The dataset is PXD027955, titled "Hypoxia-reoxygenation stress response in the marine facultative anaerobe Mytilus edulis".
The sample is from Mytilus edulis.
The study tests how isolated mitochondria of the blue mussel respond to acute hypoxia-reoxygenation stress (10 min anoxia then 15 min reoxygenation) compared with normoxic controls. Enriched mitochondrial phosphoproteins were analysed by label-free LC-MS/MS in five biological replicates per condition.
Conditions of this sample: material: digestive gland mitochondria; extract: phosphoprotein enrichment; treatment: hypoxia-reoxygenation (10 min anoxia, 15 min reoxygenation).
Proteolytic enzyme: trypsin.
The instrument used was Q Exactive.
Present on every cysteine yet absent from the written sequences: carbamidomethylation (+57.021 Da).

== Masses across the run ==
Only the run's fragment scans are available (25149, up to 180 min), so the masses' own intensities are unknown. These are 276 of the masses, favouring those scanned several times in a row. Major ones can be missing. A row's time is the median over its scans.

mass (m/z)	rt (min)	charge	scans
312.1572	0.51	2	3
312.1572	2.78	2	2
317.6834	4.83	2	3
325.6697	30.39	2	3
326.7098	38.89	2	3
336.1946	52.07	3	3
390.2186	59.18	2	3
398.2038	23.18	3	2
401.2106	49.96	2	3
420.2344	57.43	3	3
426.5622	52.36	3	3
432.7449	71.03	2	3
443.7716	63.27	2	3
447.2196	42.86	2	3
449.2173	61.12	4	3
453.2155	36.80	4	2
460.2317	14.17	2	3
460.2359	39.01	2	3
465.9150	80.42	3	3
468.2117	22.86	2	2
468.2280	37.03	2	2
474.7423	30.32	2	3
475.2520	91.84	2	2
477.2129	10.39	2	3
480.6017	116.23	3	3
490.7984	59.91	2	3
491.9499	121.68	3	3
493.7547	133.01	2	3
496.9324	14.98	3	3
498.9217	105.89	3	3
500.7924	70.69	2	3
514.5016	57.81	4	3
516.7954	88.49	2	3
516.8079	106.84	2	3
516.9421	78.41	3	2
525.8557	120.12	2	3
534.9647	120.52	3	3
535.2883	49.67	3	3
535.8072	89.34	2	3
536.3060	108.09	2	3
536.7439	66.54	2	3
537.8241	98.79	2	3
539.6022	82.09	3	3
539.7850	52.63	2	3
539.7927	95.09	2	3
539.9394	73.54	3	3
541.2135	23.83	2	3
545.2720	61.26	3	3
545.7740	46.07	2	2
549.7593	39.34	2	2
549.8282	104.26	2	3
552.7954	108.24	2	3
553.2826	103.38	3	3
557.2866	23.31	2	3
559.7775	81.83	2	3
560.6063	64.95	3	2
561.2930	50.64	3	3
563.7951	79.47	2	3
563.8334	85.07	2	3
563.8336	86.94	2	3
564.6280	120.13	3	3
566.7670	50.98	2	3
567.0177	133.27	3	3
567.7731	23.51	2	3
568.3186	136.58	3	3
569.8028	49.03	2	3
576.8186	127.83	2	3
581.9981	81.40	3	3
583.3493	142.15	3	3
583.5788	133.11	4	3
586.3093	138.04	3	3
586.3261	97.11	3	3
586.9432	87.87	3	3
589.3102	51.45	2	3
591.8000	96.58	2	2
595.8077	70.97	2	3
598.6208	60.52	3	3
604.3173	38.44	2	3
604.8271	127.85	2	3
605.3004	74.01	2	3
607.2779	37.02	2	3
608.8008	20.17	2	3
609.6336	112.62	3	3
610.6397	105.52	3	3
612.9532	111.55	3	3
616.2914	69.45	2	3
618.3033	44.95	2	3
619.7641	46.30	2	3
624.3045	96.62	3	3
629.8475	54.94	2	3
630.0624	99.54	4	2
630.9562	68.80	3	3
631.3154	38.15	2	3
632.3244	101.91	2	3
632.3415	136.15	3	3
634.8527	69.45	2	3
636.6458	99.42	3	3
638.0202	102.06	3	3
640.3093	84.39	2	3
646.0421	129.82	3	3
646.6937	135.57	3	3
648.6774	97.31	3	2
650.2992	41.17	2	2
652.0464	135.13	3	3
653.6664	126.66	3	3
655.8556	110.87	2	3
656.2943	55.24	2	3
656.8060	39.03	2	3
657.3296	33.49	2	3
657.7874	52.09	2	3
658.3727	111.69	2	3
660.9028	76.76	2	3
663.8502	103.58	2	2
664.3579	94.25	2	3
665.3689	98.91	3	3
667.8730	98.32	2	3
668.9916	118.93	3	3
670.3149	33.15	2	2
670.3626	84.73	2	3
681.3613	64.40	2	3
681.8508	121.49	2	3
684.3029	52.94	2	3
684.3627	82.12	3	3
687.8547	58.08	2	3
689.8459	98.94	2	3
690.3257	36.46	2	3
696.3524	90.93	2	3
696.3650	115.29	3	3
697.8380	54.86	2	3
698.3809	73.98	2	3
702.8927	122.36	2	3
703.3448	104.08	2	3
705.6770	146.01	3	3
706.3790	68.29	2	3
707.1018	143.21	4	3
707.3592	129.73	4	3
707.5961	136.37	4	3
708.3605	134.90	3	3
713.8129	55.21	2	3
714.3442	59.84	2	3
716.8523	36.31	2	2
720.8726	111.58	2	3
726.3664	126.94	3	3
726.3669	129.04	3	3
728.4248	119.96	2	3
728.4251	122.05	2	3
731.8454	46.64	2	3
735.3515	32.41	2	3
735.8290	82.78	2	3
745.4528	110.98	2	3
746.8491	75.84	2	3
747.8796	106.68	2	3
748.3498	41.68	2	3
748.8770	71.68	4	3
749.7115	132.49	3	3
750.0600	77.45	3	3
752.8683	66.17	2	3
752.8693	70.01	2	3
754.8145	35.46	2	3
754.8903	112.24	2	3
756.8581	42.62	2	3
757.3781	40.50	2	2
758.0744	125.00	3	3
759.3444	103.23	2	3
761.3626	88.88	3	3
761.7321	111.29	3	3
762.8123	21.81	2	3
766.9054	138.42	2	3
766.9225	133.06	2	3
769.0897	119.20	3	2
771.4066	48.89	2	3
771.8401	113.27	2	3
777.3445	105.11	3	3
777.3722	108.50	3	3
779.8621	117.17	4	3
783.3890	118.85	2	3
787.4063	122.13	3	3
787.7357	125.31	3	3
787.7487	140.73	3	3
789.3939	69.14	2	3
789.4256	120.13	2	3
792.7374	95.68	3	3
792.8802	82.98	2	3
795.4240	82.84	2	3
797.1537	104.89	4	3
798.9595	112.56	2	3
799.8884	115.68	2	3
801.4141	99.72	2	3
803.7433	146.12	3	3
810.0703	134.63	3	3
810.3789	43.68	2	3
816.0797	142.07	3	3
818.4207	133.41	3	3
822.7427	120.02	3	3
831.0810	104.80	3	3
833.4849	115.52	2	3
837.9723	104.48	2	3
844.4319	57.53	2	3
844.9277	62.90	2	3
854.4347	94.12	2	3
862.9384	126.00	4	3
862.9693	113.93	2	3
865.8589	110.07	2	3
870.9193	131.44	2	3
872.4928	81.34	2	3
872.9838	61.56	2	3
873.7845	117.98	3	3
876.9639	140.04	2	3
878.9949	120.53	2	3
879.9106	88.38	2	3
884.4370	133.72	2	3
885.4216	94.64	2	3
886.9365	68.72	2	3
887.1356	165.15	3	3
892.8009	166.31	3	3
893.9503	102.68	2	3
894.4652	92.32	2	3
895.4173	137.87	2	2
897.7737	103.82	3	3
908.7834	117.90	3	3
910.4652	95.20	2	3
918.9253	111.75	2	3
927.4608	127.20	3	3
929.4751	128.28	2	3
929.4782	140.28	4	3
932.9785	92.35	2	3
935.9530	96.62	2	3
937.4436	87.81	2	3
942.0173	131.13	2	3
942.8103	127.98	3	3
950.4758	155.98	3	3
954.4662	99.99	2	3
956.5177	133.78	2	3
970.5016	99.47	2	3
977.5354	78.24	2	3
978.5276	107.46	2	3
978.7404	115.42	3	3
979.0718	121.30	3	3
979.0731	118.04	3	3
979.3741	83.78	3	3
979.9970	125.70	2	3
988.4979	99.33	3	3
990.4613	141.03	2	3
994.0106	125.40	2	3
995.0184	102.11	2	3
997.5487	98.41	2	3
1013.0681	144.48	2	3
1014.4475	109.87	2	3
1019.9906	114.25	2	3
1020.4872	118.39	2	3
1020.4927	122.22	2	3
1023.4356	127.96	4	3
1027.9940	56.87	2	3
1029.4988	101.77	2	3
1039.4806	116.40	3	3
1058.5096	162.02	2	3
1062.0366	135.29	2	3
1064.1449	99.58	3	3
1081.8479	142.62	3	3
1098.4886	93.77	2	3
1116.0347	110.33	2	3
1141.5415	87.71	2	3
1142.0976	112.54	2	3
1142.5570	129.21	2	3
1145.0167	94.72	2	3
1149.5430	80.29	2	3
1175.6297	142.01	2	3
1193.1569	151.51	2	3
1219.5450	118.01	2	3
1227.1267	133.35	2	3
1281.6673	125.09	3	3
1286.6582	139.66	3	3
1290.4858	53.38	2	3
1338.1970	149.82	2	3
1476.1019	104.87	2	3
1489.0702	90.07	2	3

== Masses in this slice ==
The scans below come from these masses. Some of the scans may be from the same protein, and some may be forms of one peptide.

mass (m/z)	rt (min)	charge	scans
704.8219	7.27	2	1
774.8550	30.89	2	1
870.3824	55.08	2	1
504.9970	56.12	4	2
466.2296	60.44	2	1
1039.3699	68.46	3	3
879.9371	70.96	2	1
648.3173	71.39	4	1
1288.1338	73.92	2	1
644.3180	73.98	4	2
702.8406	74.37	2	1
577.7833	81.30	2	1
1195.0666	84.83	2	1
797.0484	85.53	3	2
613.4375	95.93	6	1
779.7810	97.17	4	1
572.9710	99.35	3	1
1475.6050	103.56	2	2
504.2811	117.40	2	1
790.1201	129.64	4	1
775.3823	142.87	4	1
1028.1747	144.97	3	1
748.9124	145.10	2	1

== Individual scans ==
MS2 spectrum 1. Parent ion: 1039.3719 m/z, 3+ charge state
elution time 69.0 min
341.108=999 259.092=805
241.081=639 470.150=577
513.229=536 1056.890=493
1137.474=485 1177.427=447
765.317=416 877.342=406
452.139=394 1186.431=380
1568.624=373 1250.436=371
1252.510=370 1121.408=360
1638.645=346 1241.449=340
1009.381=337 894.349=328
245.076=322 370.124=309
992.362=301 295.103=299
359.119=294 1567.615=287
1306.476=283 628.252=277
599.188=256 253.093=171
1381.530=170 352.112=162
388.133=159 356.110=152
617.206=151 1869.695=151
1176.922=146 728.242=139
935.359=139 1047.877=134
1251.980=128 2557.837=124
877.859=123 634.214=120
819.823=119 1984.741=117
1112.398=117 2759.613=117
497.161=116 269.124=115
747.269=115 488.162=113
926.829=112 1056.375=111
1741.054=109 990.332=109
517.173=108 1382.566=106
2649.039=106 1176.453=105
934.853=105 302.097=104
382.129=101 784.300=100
Putative peptide: EGGDEEEEEEDDDAGEEDKDEHDHDEL [0.99]
What each peak is: EE-H2O internal (241.081) | DE internal (245.076) | HD internal (253.093) | EE internal (259.092) | GDE internal (302.097) | b4-H2O (341.108) | b4 (359.119) | EEE-H2O internal (370.124) | EEE internal (388.133) | b5-H2O (470.150) | b5 (488.162) | DEHD internal (497.161) | y4 (513.229) | EEEE internal (517.173) | b6-H2O (599.188) | b6 (617.206) | y5 (628.252) | b7-H2O (728.242) | y6 (765.317) | y13++ (784.300) | y14++ (819.823) | y15++ (877.342) | y7 (894.349) | y16++ (934.853) | y16++ 13C (935.359) | y17++ (992.362) | y8 (1009.381) | y18-H2O++ (1047.877) | y18++ (1056.890) | y19-H2O++ (1112.398) | y19++ (1121.408) | y9 (1137.474) | y20-H2O++ (1176.922) | y20-NH3++ (1177.427) | y21-H2O++ (1241.449) | y21++ (1250.436) | y10 (1252.510) | y22-NH3++ (1306.476) | y11 (1381.530) | y13 (1567.615) | y13 13C (1568.624) | y14 (1638.645)

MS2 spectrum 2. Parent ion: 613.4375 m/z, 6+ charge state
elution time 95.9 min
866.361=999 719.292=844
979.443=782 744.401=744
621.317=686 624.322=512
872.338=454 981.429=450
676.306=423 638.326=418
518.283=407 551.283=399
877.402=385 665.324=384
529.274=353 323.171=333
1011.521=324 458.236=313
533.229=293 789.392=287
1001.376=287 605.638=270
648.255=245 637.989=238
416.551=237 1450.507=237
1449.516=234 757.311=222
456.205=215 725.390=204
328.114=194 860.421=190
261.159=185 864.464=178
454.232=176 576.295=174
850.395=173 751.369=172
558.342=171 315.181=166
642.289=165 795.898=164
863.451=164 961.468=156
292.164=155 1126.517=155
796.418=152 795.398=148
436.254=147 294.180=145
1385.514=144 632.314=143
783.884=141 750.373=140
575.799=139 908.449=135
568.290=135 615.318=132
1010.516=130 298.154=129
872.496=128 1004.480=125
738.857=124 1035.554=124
Putative peptide: KPDDWDDEM[+15.9949]DGEWEPPQIDNPDYKGEWKPK [0.99]
What each peak is: b3-H2O (323.171) | PDD internal (328.114) | y10+++ (416.551) | PPQI internal (436.254) | b4 (456.205) | y8++ (518.283) | PPQID internal (551.283) | y4 (558.342) | y9++ (575.799) | y15+++ (605.638) | y10-H2O++ (615.318) | y10++ (624.322) | y16+++ (637.989) | y16+++ 13C (638.326) | b5 (642.289) | PPQIDN internal (665.324) | y12++ (738.857) | y6 (744.401) | b6 (757.311) | y13++ (795.398) | y13++ 13C (795.898) | b7 (872.338) | y7 (872.496) | b8 (1001.376) | y8 (1035.554) | b12-CH4SO (1385.514) | b12 (1449.516) | b12 13C (1450.507)

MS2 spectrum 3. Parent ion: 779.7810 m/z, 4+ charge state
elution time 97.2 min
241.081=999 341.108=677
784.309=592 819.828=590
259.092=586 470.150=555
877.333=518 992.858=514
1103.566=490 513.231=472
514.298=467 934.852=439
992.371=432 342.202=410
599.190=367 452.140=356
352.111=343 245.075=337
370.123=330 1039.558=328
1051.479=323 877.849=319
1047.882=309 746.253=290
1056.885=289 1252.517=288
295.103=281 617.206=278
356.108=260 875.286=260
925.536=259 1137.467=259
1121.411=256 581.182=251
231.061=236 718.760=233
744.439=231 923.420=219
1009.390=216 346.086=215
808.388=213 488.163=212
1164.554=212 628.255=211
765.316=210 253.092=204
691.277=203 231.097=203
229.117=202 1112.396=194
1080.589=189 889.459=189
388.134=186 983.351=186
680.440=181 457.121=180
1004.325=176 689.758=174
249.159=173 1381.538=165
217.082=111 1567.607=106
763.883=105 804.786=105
Same neutral mass as scan 1, in a different charge state, but 28 min later. Shared peaks include that scan's y13, y13++, y14++, y15++, y16++, y17++, y18++ and y19++.
Putative peptide: EGGDEEEEEEDDDAGEEDKDEHDHDEL [0.99]
What each peak is: DE-CO internal (217.082) | DD internal (231.061) | EE-CO internal (231.097) | EE-H2O internal (241.081) | DE internal (245.075) | HD internal (253.092) | EE internal (259.092) | b4-H2O (341.108) | DDD internal (346.086) | EEE-H2O internal (370.123) | EEE internal (388.134) | b5-H2O (470.150) | b5 (488.163) | y4 (513.231) | b6-H2O (599.190) | b6 (617.206) | y5 (628.255) | y11++ (691.277) | b7 (746.253) | y6 (765.316) | y13++ (784.309) | y14++ (819.828) | b8 (875.286) | y15++ (877.333) | y16++ (934.852) | y17-H2O++ (983.351) | y17++ (992.371) | b9 (1004.325) | y8 (1009.390) | y18-H2O++ (1047.882) | y18++ (1056.885) | y19-H2O++ (1112.396) | y19++ (1121.411) | y9 (1137.467) | y10 (1252.517) | y11 (1381.538) | y13 (1567.607)

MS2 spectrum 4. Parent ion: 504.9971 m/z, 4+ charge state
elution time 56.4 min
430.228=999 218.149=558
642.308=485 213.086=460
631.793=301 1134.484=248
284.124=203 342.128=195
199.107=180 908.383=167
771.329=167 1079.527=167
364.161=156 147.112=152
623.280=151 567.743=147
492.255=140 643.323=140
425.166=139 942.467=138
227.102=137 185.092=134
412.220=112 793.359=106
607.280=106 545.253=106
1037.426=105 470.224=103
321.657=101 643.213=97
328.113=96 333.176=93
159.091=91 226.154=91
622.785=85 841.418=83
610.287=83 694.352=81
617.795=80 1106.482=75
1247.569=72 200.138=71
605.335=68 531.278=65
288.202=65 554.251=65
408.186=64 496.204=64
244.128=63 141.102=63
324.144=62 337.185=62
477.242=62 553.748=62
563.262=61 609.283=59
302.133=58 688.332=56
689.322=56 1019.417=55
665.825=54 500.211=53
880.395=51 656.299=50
Putative peptide: KPEDWDKPEHIPDPDAK [0.99]
What each peak is: y1 (147.112) | imm. W (159.091) | PD-CO internal (185.092) | y2-H2O (200.138) | PD internal (213.086) | y2 (218.149) | b2 (226.154) | b4-NH3++ (227.102) | DK internal (244.128) | PDA internal (284.124) | y6++ (321.657) | DPD internal (328.113) | y3 (333.176) | b3-H2O (337.185) | PED internal (342.128) | PEH internal (364.161) | y4-H2O (412.220) | PDPD internal (425.166) | y4 (430.228) | b4 (470.224) | PEHI internal (477.242) | KPEH internal (492.255) | PDPDA internal (496.204) | y5 (545.253) | b9++ (563.262) | b10-H2O++ (622.785) | b10-NH3++ (623.280) | b10++ (631.793) | y6 (642.308) | b5 (656.299) | b11++ (688.332) | PEHIPD internal (689.322) | b6 (771.329)

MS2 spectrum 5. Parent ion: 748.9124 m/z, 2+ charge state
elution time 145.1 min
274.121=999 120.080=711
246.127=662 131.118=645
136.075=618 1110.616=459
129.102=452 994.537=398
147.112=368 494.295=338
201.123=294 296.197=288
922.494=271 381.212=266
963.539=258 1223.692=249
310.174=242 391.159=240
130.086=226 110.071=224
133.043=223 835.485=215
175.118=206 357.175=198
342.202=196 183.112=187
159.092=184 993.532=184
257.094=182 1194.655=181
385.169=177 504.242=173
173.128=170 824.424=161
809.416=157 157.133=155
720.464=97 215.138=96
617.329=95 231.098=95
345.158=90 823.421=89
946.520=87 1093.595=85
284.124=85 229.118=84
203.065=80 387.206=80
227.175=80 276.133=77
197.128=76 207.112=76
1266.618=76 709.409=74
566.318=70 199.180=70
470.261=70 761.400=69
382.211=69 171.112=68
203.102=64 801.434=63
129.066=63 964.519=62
Putative peptide: LCLFQDLLLAYK [0.99]
What each peak is: imm. F (120.080) | y1-H2O (129.102) | y1-NH3 (130.086) | imm. C(cam) (133.043) | imm. Y (136.075) | y1 (147.112) | LL-CO internal (199.180) | DL-CO internal (201.123) | LL internal (227.175) | DL internal (229.118) | a2 (246.127) | b2 (274.121) | FQ internal (276.133) | y2 (310.174) | DLL internal (342.202) | QDL internal (357.175) | y3 (381.212) | b3 (387.206) | FQD internal (391.159) | QDLL internal (470.261) | y4 (494.295) | LFQD internal (504.242) | y6 (720.464) | y7 (835.485) | y8-NH3 (946.520) | y8 (963.539) | y9-NH3 (1093.595) | y9 (1110.616) | y10 (1223.692)

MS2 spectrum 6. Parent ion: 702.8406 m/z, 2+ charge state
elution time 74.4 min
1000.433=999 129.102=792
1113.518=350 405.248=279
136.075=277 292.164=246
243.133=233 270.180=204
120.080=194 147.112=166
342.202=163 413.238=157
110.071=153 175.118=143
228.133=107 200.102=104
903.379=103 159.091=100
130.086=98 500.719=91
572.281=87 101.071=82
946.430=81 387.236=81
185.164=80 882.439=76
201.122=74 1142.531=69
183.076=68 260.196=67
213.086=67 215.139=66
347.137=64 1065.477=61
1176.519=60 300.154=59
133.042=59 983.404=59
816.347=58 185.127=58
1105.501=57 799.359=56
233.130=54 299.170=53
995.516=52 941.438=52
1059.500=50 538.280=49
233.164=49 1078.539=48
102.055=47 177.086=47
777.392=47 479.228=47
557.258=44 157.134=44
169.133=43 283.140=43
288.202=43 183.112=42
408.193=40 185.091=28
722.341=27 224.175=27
Putative peptide: YKLPSDEYFSR [0.99]
What each peak is: imm. E (102.055) | imm. F (120.080) | imm. Y (136.075) | y1 (175.118) | PS internal (185.091) | b2 (292.164) | b3-H2O (387.236) | b3 (405.248) | y8++ (500.719) | y9++ (557.258) | y4 (572.281) | y6 (816.347) | y7 (903.379) | y8-NH3 (983.404) | y8 (1000.433) | y9 (1113.518)

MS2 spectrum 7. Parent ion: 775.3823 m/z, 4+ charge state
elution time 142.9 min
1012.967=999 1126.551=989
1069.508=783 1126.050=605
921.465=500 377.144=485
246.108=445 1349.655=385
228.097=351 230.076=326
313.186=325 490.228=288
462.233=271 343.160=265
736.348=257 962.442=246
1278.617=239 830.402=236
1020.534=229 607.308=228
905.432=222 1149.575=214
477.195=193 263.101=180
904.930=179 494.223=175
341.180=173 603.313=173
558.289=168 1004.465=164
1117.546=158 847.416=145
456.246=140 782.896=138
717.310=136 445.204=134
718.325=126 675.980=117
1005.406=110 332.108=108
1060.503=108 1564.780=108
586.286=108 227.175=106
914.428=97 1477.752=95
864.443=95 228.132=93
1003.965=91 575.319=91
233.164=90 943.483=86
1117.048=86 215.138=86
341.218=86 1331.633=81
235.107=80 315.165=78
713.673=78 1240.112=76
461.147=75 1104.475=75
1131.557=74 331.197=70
Putative peptide: SGTIFDNILITDDESKAEEVGKELW[+31.9898]EK [0.85]
What each peak is: TI internal (215.138) | IL internal (227.175) | b3-H2O (228.097) | NI internal (228.132) | DN internal (230.076) | FD-CO internal (235.107) | b3 (246.108) | FD internal (263.101) | GKE internal (315.165) | TDD internal (332.108) | b4-H2O (341.180) | NIL internal (341.218) | DNI internal (343.160) | FDN internal (377.144) | DNIL internal (456.246) | TDDE internal (461.147) | y3-NH3 (477.195) | IFDN internal (490.228) | y3 (494.223) | y4 (607.308) | y5 (736.348) | y13++ (782.896) | b8-H2O (830.402) | y14++ (847.416) | y6 (864.443) | y15++ (904.930) | y15++ 13C (905.432) | y7 (921.465) | b9-H2O (943.483) | y16++ (962.442) | y17-H2O++ (1003.965) | y17-H2O++ 13C (1004.465) | y17++ (1012.967) | y8 (1020.534) | y18-H2O++ (1060.503) | y18++ (1069.508) | y19-H2O++ (1117.048) | y19-NH3++ (1117.546) | y19++ (1126.050) | y19++ 13C (1126.551) | y9-H2O (1131.557) | y9 (1149.575) | y10 (1278.617) | y11-H2O (1331.633) | y11 (1349.655) | y12 (1477.752) | y13 (1564.780)

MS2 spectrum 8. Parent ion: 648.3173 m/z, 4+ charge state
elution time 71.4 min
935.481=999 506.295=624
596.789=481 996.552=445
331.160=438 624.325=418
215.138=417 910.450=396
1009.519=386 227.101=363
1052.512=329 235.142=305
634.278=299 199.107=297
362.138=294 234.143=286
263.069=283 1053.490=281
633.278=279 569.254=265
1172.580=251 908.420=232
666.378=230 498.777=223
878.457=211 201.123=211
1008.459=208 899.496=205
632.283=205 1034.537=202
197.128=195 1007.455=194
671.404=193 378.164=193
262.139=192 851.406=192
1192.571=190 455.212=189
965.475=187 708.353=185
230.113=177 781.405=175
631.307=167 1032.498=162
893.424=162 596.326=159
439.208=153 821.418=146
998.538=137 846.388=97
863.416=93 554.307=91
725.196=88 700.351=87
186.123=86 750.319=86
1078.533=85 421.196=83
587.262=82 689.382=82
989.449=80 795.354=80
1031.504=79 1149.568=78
Putative peptide: GKW[+15.9949]VHPEIDNPEYVEDKDLYK [0.60] or GKWVH[+15.9949]PEIDNPEYVEDKDLYK [0.15]
What each peak is (top candidate): b2 (186.123) | W[+15.9949]VH internal (439.208) | PEID internal (455.212) | PEIDN internal (569.254) | a5 (596.326) | b10++ (596.789) | b5 (624.325) | y5 (666.378) | y6 (781.405) | y7-NH3 (893.424) | y7 (910.450) | y8 (1009.519) | b9 (1078.533) | y9 (1172.580) | b10 (1192.571)

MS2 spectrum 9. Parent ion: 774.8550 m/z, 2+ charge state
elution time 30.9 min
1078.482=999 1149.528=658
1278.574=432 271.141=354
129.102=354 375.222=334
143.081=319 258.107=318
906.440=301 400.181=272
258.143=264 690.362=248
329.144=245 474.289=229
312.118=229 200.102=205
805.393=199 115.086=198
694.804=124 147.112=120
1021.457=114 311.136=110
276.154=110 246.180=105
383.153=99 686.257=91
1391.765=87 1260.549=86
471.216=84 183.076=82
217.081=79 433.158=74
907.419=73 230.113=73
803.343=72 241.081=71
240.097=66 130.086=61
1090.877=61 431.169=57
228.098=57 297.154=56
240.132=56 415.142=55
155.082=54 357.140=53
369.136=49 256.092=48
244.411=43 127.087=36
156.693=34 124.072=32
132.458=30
Putative peptide: AAQEAGDTDSEVVEK [0.99]
What each peak is: a2 (115.086) | y1-H2O (129.102) | y1-NH3 (130.086) | b2 (143.081) | y1 (147.112) | AQ internal (200.102) | DT internal (217.081) | QE-CO internal (230.113) | QE-H2O internal (240.097) | QE internal (258.107) | y2-H2O (258.143) | b3 (271.141) | y2 (276.154) | AQE-H2O internal (311.136) | AQE internal (329.144) | y3 (375.222) | b4-NH3 (383.153) | b4 (400.181) | TDSE internal (433.158) | b5 (471.216) | y4 (474.289) | y6 (690.362) | y13-H2O++ (694.804) | y7 (805.393) | y8 (906.440) | y9 (1021.457) | y10 (1078.482) | y11 (1149.528) | y12-H2O (1260.549) | y12 (1278.574)

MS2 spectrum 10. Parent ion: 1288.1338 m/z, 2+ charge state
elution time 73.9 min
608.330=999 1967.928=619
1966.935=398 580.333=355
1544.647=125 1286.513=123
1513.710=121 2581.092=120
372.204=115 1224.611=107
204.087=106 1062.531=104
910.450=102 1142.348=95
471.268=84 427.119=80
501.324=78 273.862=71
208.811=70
Putative peptide: GKWVHPEIDNPEYVEDKDLYK picked at isotope +1 [0.85]
What each peak is: b3 (372.204) | b4 (471.268) | a5 (580.333) | b5 (608.330) | y7 (910.450) | b9 (1062.531) | y16 (1966.935) | y16 13C (1967.928)

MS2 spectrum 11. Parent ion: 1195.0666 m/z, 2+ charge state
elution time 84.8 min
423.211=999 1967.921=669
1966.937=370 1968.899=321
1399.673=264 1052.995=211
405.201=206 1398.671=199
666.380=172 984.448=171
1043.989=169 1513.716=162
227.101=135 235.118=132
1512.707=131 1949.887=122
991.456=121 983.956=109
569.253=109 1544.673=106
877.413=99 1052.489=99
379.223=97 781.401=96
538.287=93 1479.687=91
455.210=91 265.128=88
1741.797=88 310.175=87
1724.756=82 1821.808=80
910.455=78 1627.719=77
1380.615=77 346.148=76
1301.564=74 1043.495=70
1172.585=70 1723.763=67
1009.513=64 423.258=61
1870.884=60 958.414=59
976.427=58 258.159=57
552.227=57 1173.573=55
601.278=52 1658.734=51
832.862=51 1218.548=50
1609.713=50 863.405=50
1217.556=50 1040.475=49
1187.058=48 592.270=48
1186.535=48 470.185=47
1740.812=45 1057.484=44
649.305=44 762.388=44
Putative peptide: WVHPEIDNPEYVEDKDLYK [0.99]
What each peak is: PE internal (227.101) | HP internal (235.118) | a2 (258.159) | y2 (310.175) | b3-H2O (405.201) | b3 (423.211) | y3 (423.258) | PEID internal (455.210) | y4 (538.287) | PEIDN internal (569.253) | b5 (649.305) | y5 (666.380) | b6 (762.388) | y6 (781.401) | b7 (877.413) | y7 (910.455) | b16++ (983.956) | b8 (991.456) | y8 (1009.513) | b17++ (1040.475) | y17-H2O++ (1043.495) | y17-NH3++ (1043.989) | y17++ (1052.489) | y17++ 13C (1052.995) | y9 (1172.585) | precursor-NH3++ (1186.535) | b10 (1217.556) | b11 (1380.615) | y11 (1398.671) | y11 13C (1399.673) | b12 (1479.687) | y12 (1512.707) | y12 13C (1513.716) | y13-H2O (1609.713) | y13 (1627.719) | b14 (1723.763) | b14 13C (1724.756) | y14 (1740.812) | y16-NH3 (1949.887) | y16 (1966.937)

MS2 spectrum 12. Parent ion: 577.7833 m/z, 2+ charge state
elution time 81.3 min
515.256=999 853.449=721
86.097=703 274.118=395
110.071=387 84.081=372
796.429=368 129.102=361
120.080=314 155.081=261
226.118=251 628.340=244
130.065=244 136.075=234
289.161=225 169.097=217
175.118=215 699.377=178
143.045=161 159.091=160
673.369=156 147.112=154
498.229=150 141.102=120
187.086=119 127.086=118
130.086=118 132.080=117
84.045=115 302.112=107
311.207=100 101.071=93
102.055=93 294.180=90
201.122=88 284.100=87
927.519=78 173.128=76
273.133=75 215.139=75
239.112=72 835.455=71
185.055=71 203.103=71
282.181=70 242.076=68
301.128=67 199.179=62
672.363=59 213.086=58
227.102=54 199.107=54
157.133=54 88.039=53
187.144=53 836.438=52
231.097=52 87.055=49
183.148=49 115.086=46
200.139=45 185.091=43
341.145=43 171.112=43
Putative peptide: DWGPALPENR [0.99]
What each peak is: imm. E-H2O (84.045) | imm. L/I (86.097) | imm. N (87.055) | a1 (88.039) | imm. E (102.055) | GP-CO internal (127.086) | PA-CO internal (141.102) | GP internal (155.081) | imm. W (159.091) | PA internal (169.097) | y1 (175.118) | PE-CO internal (199.107) | GPA internal (226.118) | PE internal (227.102) | a2 (274.118) | PAL internal (282.181) | b2-H2O (284.100) | y2 (289.161) | b2 (302.112) | PEN internal (341.145) | y4-NH3 (498.229) | y4 (515.256) | y5 (628.340) | y6 (699.377) | y7 (796.429) | y8 (853.449)

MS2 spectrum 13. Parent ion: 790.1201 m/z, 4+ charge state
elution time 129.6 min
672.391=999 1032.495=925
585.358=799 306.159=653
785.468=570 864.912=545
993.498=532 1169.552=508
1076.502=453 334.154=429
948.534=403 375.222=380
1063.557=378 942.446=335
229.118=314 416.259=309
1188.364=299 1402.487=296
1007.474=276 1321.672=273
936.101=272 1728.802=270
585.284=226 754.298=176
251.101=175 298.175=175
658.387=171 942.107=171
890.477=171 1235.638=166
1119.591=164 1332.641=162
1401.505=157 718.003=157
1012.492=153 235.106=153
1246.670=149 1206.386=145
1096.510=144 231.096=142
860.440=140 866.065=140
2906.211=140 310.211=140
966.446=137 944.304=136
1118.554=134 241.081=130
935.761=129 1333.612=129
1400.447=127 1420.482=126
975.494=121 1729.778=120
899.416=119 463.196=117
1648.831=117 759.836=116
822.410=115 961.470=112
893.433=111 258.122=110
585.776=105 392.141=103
Putative peptide: none found

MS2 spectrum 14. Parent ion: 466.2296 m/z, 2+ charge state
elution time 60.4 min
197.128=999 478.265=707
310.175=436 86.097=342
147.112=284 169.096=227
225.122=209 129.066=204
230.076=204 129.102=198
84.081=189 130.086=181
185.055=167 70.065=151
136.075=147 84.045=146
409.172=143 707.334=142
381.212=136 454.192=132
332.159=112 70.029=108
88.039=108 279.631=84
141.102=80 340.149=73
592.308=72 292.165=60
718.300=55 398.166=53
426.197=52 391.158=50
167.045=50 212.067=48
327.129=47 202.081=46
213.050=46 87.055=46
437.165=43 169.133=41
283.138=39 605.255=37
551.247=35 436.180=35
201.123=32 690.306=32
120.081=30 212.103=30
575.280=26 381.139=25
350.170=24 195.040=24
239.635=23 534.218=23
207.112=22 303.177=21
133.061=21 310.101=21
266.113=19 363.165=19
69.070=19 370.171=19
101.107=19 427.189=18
Putative peptide: [-17.0265]-QIDNPAYK [0.99]
What each peak is: imm. P (70.065) | a1 (84.045) | imm. K-NH3 (84.081) | imm. L/I (86.097) | imm. N (87.055) | imm. D (88.039) | imm. K (101.107) | y1-H2O (129.102) | y1-NH3 (130.086) | imm. Y (136.075) | PA-CO internal (141.102) | y1 (147.112) | PA internal (169.096) | a2 (197.128) | DN-CO internal (202.081) | b2-H2O (207.112) | NP internal (212.103) | b2 (225.122) | DN internal (230.076) | y4++ (239.635) | NPA internal (283.138) | y2-H2O (292.165) | y2 (310.175) | DNP internal (327.129) | PAY internal (332.159) | b3 (340.149) | y3 (381.212) | DNPA internal (398.166) | a4 (426.197) | b4-H2O (436.180) | b4-NH3 (437.165) | b4 (454.192) | y4 (478.265) | b5-NH3 (534.218) | b5 (551.247) | y5-NH3 (575.280) | y5 (592.308) | b6-NH3 (605.255) | y6-NH3 (690.306) | y6 (707.334)

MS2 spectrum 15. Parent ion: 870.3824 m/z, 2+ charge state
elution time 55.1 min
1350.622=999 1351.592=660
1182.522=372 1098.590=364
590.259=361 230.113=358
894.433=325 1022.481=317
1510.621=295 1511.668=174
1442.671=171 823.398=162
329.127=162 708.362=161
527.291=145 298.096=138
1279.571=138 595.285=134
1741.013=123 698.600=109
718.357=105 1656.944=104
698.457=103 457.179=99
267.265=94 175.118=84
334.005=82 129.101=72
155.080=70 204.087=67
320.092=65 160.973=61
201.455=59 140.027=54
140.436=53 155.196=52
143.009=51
Putative peptide: TQCPACQADIMTSTR [0.99]
What each peak is: y1 (175.118) | b2 (230.113) | CPA internal (329.127) | y5 (595.285) | y6 (708.362) | y7 (823.398) | y8 (894.433) | y9 (1022.481) | y10 (1182.522) | y12 (1350.622) | y13 (1510.621)

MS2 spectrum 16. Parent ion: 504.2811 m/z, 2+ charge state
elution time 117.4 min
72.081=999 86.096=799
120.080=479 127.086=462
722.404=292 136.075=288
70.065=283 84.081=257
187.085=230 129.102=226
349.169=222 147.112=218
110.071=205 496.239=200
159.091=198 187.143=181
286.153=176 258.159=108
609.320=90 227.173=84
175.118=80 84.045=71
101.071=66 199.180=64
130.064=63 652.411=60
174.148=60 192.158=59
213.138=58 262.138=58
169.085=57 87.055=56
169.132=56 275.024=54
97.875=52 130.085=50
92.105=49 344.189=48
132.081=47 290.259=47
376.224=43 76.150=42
Putative peptide: VWLLFSDK [0.99]
What each peak is: imm. V (72.081) | imm. K-NH3 (84.081) | imm. L/I (86.096) | imm. F (120.080) | y1-H2O (129.102) | y1-NH3 (130.085) | y1 (147.112) | imm. W (159.091) | LL-CO internal (199.180) | LL internal (227.173) | a2 (258.159) | y2 (262.138) | b2 (286.153) | y3 (349.169) | y4 (496.239) | y5 (609.320) | y6 (722.404)

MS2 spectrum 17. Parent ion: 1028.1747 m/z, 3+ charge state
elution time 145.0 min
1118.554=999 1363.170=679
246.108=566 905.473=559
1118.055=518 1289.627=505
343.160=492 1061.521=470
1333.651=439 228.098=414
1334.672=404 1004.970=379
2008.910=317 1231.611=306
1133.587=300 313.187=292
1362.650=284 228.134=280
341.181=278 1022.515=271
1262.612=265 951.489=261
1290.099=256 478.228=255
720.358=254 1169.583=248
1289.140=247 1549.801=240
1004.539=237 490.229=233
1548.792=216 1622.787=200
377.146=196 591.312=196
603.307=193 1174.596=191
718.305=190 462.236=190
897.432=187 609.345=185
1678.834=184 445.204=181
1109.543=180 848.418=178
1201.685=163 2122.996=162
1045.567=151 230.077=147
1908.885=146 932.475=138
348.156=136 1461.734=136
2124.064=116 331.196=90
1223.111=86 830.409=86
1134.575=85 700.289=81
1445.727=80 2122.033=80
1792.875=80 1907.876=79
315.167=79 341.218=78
Relative to scan 7, the neutral mass is about 16.00 Da lighter. Shared peaks include scan 7's b3. Shifted by that mass: that scan's y3 to 478.228, y4 to 591.312, y5 to 720.358, y7 to 905.473, y8 to 1004.539.
Putative peptide: SGTIFDNILITDDESKAEEVGKELW[+15.9949]EK [0.70]
What each peak is: b3-H2O (228.098) | NI internal (228.134) | DN internal (230.077) | b3 (246.108) | GKE internal (315.167) | b4-H2O (341.181) | NIL internal (341.218) | DNI internal (343.160) | FDN internal (377.146) | y3 (478.228) | IFDN internal (490.229) | y4 (591.312) | b7-NH3 (718.305) | y5 (720.358) | b8-H2O (830.409) | b8 (848.418) | y7 (905.473) | y8 (1004.539) | y17++ (1004.970) | precursor-NH3+++ (1022.515) | y18++ (1061.521) | b21-NH3++ (1109.543) | b21++ (1118.055) | b21++ 13C (1118.554) | y9 (1133.587) | y20++ (1174.596) | y21-NH3++ (1223.111) | y21++ (1231.611) | y10 (1262.612) | y22++ (1289.140) | y11 (1333.651) | y23++ (1362.650) | y12 (1461.734) | y13 (1548.792) | y13 13C (1549.801) | y15 (1792.875) | y16 (1907.876) | y16 13C (1908.885) | y17 (2008.910) | y18 (2122.033)

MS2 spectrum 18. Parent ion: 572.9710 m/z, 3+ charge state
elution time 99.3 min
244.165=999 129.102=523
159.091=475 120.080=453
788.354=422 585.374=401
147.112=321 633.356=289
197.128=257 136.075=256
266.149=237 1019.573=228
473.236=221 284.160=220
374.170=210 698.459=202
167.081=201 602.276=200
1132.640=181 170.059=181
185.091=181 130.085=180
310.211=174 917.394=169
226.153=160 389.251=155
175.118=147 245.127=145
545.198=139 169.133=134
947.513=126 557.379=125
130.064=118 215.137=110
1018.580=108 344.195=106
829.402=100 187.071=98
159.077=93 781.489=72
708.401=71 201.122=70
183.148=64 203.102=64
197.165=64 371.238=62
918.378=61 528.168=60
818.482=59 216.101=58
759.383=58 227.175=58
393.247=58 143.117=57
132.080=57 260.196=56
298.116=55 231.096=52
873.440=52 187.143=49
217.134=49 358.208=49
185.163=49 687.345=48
Putative peptide: KIFPVLTEWENDPK picked at isotope +1 [0.99]
What each peak is: imm. F (120.080) | y1-H2O (129.102) | y1-NH3 (130.085) | y1 (147.112) | imm. W (159.091) | PV-CO internal (169.133) | LT-CO internal (187.143) | PV internal (197.128) | TE-CO internal (203.102) | LT internal (215.137) | FP-CO internal (217.134) | y2-H2O (226.153) | TE internal (231.096) | y2 (244.165) | FP internal (245.127) | PVL internal (310.211) | FPV internal (344.195) | IFP internal (358.208) | b3-H2O (371.238) | b3 (389.251) | y4 (473.236) | WEND internal (545.198) | a5 (557.379) | b5 (585.374) | y5 (602.276) | b6 (698.459) | b7-H2O (781.489) | y6 (788.354) | y7 (917.394)

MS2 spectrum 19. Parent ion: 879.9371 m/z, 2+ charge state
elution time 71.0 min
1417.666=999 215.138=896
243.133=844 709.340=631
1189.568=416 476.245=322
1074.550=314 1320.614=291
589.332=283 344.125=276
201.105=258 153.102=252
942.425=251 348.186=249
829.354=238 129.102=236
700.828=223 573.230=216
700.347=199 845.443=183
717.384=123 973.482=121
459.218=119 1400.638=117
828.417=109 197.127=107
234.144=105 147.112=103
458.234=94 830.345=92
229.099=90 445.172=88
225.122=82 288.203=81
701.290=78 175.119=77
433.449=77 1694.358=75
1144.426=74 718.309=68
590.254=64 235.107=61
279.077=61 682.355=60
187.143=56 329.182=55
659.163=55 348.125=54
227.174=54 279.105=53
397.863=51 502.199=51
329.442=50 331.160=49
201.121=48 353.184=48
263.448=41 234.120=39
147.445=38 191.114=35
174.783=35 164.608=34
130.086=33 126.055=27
Putative peptide: ELVPMDTQQQIQNSK [0.99]
What each peak is: y1-H2O (129.102) | y1-NH3 (130.086) | y1 (147.112) | VP internal (197.127) | PM-CO internal (201.105) | a2 (215.138) | b2-H2O (225.122) | PM internal (229.099) | y2 (234.144) | b2 (243.133) | y3-NH3 (331.160) | PMD internal (344.125) | y3 (348.186) | PMDT internal (445.172) | y4-H2O (458.234) | y4-NH3 (459.218) | y4 (476.245) | PMDTQ internal (573.230) | y5 (589.332) | y12-NH3++ (700.828) | PMDTQQ internal (701.290) | y12++ (709.340) | y6 (717.384) | y7-NH3 (828.417) | y7 (845.443) | y9 (1074.550) | y10 (1189.568) | y11 (1320.614) | y12-NH3 (1400.638) | y12 (1417.666)

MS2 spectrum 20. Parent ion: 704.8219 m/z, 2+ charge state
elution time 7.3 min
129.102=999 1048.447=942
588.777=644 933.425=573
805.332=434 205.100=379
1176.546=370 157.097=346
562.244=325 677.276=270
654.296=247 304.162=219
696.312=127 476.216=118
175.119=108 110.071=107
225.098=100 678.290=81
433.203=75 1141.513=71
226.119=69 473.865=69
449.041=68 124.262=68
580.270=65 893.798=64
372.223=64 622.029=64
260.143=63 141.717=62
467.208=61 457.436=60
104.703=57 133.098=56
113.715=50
Putative peptide: TMKDKQDEEER [0.99]
What each peak is: y1 (175.119) | a2 (205.100) | MK internal (260.143) | y2 (304.162) | KDK internal (372.223) | y3 (433.203) | b4 (476.216) | y4 (562.244) | y9-NH3++ (580.270) | y9++ (588.777) | y10++ (654.296) | y5 (677.276) | precursor-NH3++ (696.312) | y6 (805.332) | y7 (933.425) | y8 (1048.447) | y9 (1176.546)

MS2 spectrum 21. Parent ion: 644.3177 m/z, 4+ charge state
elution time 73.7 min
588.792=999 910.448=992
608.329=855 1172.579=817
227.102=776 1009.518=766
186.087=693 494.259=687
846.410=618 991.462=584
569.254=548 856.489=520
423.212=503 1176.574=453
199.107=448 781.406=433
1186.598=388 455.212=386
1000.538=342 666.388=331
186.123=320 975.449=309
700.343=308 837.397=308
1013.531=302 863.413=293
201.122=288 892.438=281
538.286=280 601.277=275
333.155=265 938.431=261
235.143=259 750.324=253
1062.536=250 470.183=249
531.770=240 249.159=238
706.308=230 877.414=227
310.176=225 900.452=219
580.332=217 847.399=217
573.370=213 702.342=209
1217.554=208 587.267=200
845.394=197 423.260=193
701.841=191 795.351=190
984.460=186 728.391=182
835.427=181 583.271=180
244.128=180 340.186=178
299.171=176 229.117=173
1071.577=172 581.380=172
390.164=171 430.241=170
Relative to scan 11, this peptide measures about 185.12 Da heavier. The peaks in common include that scan's y2, y3, y4, y6, y7, y8 and y9. Shifted by that mass: that scan's b3 to 608.329 (b5 here), b7 to 1062.536 (b9 here), b8 to 1176.574 (b10 here).
Putative peptide: GKWVHPEIDNPEYVEDKDLYK [0.99]
What each peak is: b2 (186.123) | y2 (310.176) | PEI internal (340.186) | PEY internal (390.164) | WVH internal (423.212) | y3 (423.260) | PEID internal (455.212) | b9++ (531.770) | y4 (538.286) | PEIDN internal (569.254) | a5 (580.332) | b10++ (588.792) | b5 (608.329) | b12++ (701.841) | b12++ 13C (702.342) | y6 (781.406) | y7-H2O (892.438) | y7 (910.448) | y16-NH3++ (975.449) | y8 (1009.518) | b9 (1062.536) | y9 (1172.579) | b10 (1176.574)

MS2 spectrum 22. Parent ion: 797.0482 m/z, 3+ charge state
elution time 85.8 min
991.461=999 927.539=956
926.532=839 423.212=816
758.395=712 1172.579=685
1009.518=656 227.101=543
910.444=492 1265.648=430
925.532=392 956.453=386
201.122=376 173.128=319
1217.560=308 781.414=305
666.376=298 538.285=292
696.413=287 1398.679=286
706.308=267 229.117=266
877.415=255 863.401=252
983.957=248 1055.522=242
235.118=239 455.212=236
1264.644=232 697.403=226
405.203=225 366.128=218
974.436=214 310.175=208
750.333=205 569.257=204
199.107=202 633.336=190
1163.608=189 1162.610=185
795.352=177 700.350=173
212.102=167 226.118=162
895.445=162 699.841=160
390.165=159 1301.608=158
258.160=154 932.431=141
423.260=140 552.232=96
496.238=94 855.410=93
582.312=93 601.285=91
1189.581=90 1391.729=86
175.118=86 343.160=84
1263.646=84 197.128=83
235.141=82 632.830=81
The same neutral mass as scan 11, in a different charge state. Shared peaks include that scan's y3, y4, y5, y6, y7, y8, y9 and y11.
Putative peptide: WVHPEIDNPEYVEDKDLYK [0.99]
What each peak is: a2 (258.160) | y2 (310.175) | IDN internal (343.160) | PEY internal (390.165) | b3-H2O (405.203) | b3 (423.212) | y3 (423.260) | PEID internal (455.212) | b8++ (496.238) | y4 (538.285) | PEIDN internal (569.257) | y5 (666.376) | y11++ (699.841) | y6 (781.414) | b7 (877.415) | y7 (910.444) | b8-NH3 (974.436) | b16++ (983.957) | b8 (991.461) | y8 (1009.518) | y9 (1172.579) | b10 (1217.560) | y10 (1301.608) | y11 (1398.679)

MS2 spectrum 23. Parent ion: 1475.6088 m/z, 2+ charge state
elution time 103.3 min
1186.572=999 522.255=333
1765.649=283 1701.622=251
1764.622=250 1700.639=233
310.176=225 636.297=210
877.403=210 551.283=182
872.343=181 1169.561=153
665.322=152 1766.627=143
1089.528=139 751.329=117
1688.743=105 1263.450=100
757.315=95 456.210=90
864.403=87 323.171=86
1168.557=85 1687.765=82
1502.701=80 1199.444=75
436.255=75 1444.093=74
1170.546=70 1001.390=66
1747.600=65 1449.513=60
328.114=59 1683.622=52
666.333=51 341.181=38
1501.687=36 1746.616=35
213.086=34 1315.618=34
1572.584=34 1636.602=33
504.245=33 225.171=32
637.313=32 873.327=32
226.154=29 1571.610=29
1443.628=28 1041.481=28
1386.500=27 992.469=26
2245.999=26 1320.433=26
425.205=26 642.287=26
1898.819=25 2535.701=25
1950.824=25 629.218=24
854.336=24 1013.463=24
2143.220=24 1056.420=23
Compared with scan 2, this peptide measures about 725.38 Da lighter. The peaks in common include that scan's b4, b5, b6, b7, b8 and b12. Shifted by that mass: that scan's y8 to 310.176 (y2 here).
Putative peptide: KPDDWDDEM[+15.9949]DGEWEPPQIDNPDYK [0.99]
What each peak is: PD internal (213.086) | b2 (226.154) | y2 (310.176) | b3-H2O (323.171) | PDD internal (328.114) | b3 (341.181) | y3 (425.205) | PPQI internal (436.255) | b4 (456.210) | y4-H2O (504.245) | y4 (522.255) | PPQID internal (551.283) | PDDWD internal (629.218) | y5 (636.297) | b5 (642.287) | PPQIDN internal (665.322) | y6 (751.329) | b6 (757.315) | b7-H2O (854.336) | y7 (864.403) | b7 (872.343) | y8 (992.469) | b8 (1001.390) | y9 (1089.528) | y10-H2O (1168.557) | y10-NH3 (1169.561) | y10 (1186.572) | b10-CH4SO (1199.444) | b10 (1263.450) | y11 (1315.618) | b12 (1449.513) | y12 (1501.687) | y14 (1687.765) | b14-CH4SO (1700.639) | b14-H2O (1746.616) | b14-NH3 (1747.600) | b14 (1764.622)

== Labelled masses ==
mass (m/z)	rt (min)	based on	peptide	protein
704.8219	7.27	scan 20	TMKDKQDEEER	Calreticulin (A0A8S3R7D4)
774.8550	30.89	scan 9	AAQEAGDTDSEVVEK	SNX8 (A0A8S3V4B8)
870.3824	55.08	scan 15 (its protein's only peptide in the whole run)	TQCPACQADIMTSTR	SLC46A3 (A0A8S3Q3L6) (rests on one peptide)
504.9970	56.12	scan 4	KPEDWDKPEHIPDPDAK	Calreticulin (A0A8S3R7D4)
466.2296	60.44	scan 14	[-17.0265]-QIDNPAYK	Calreticulin (A0A8S3R7D4)
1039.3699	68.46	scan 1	EGGDEEEEEEDDDAGEEDKDEHDHDEL	Calreticulin (A0A8S3R7D4)
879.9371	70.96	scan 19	ELVPMDTQQQIQNSK	SNX8 (A0A8S3V4B8)
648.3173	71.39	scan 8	GKW[+15.9949]VHPEIDNPEYVEDKDLYK (uncertain)	Calreticulin (A0A8S3R7D4), if the peptide is right
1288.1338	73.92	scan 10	GKWVHPEIDNPEYVEDKDLYK picked at isotope +1	Calreticulin (A0A8S3R7D4)
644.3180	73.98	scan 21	GKWVHPEIDNPEYVEDKDLYK	Calreticulin (A0A8S3R7D4)
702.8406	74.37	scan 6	YKLPSDEYFSR	Transporter (A0A8S3R227)
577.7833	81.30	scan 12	DWGPALPENR	Transporter (A0A8S3R227)
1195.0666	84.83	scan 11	WVHPEIDNPEYVEDKDLYK	Calreticulin (A0A8S3R7D4)
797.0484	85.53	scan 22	WVHPEIDNPEYVEDKDLYK	Calreticulin (A0A8S3R7D4)
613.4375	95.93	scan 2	KPDDWDDEM[+15.9949]DGEWEPPQIDNPDYKGEWKPK	Calreticulin (A0A8S3R7D4)
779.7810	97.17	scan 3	EGGDEEEEEEDDDAGEEDKDEHDHDEL	Calreticulin (A0A8S3R7D4)
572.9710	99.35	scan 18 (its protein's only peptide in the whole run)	KIFPVLTEWENDPK picked at isotope +1	3-hydroxyisobutyryl-CoA hydrolase, mitochondrial (A0A8S3SXG5) (rests on one peptide)
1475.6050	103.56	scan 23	KPDDWDDEM[+15.9949]DGEWEPPQIDNPDYK	Calreticulin (A0A8S3R7D4)
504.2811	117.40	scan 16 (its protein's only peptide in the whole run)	VWLLFSDK	SLC22A4_5 (A0A8S3VJY2) (rests on one peptide)
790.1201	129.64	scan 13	no label	-
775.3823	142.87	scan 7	SGTIFDNILITDDESKAEEVGKELW[+31.9898]EK	Calreticulin (A0A8S3R7D4)
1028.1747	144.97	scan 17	SGTIFDNILITDDESKAEEVGKELW[+15.9949]EK (uncertain)	Calreticulin (A0A8S3R7D4), if the peptide is right
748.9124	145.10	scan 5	LCLFQDLLLAYK	SNX8 (A0A8S3V4B8)

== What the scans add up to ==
- Scans 1, 2, 3, 4, 7, 10, 11, 14, 20, 21, 22 and 23: 9 peptides of Calreticulin (MEDL_18512, A0A8S3R7D4). These scans cover residues 232-307, 323-349, 356-366 and 386-412 of its 412 residues. Scans 8 and 17 may belong here too.
- Scans 5, 9 and 19: 3 peptides of SNX8 (MEDL_64575, A0A8S3V4B8). These scans cover residues 86-100 and 180-206 of its 314 residues.
- Scans 6 and 12: 2 peptides of Transporter (MEDL_17286, A0A8S3R227). These scans cover residues 219-229 and 606-615 of its 688 residues.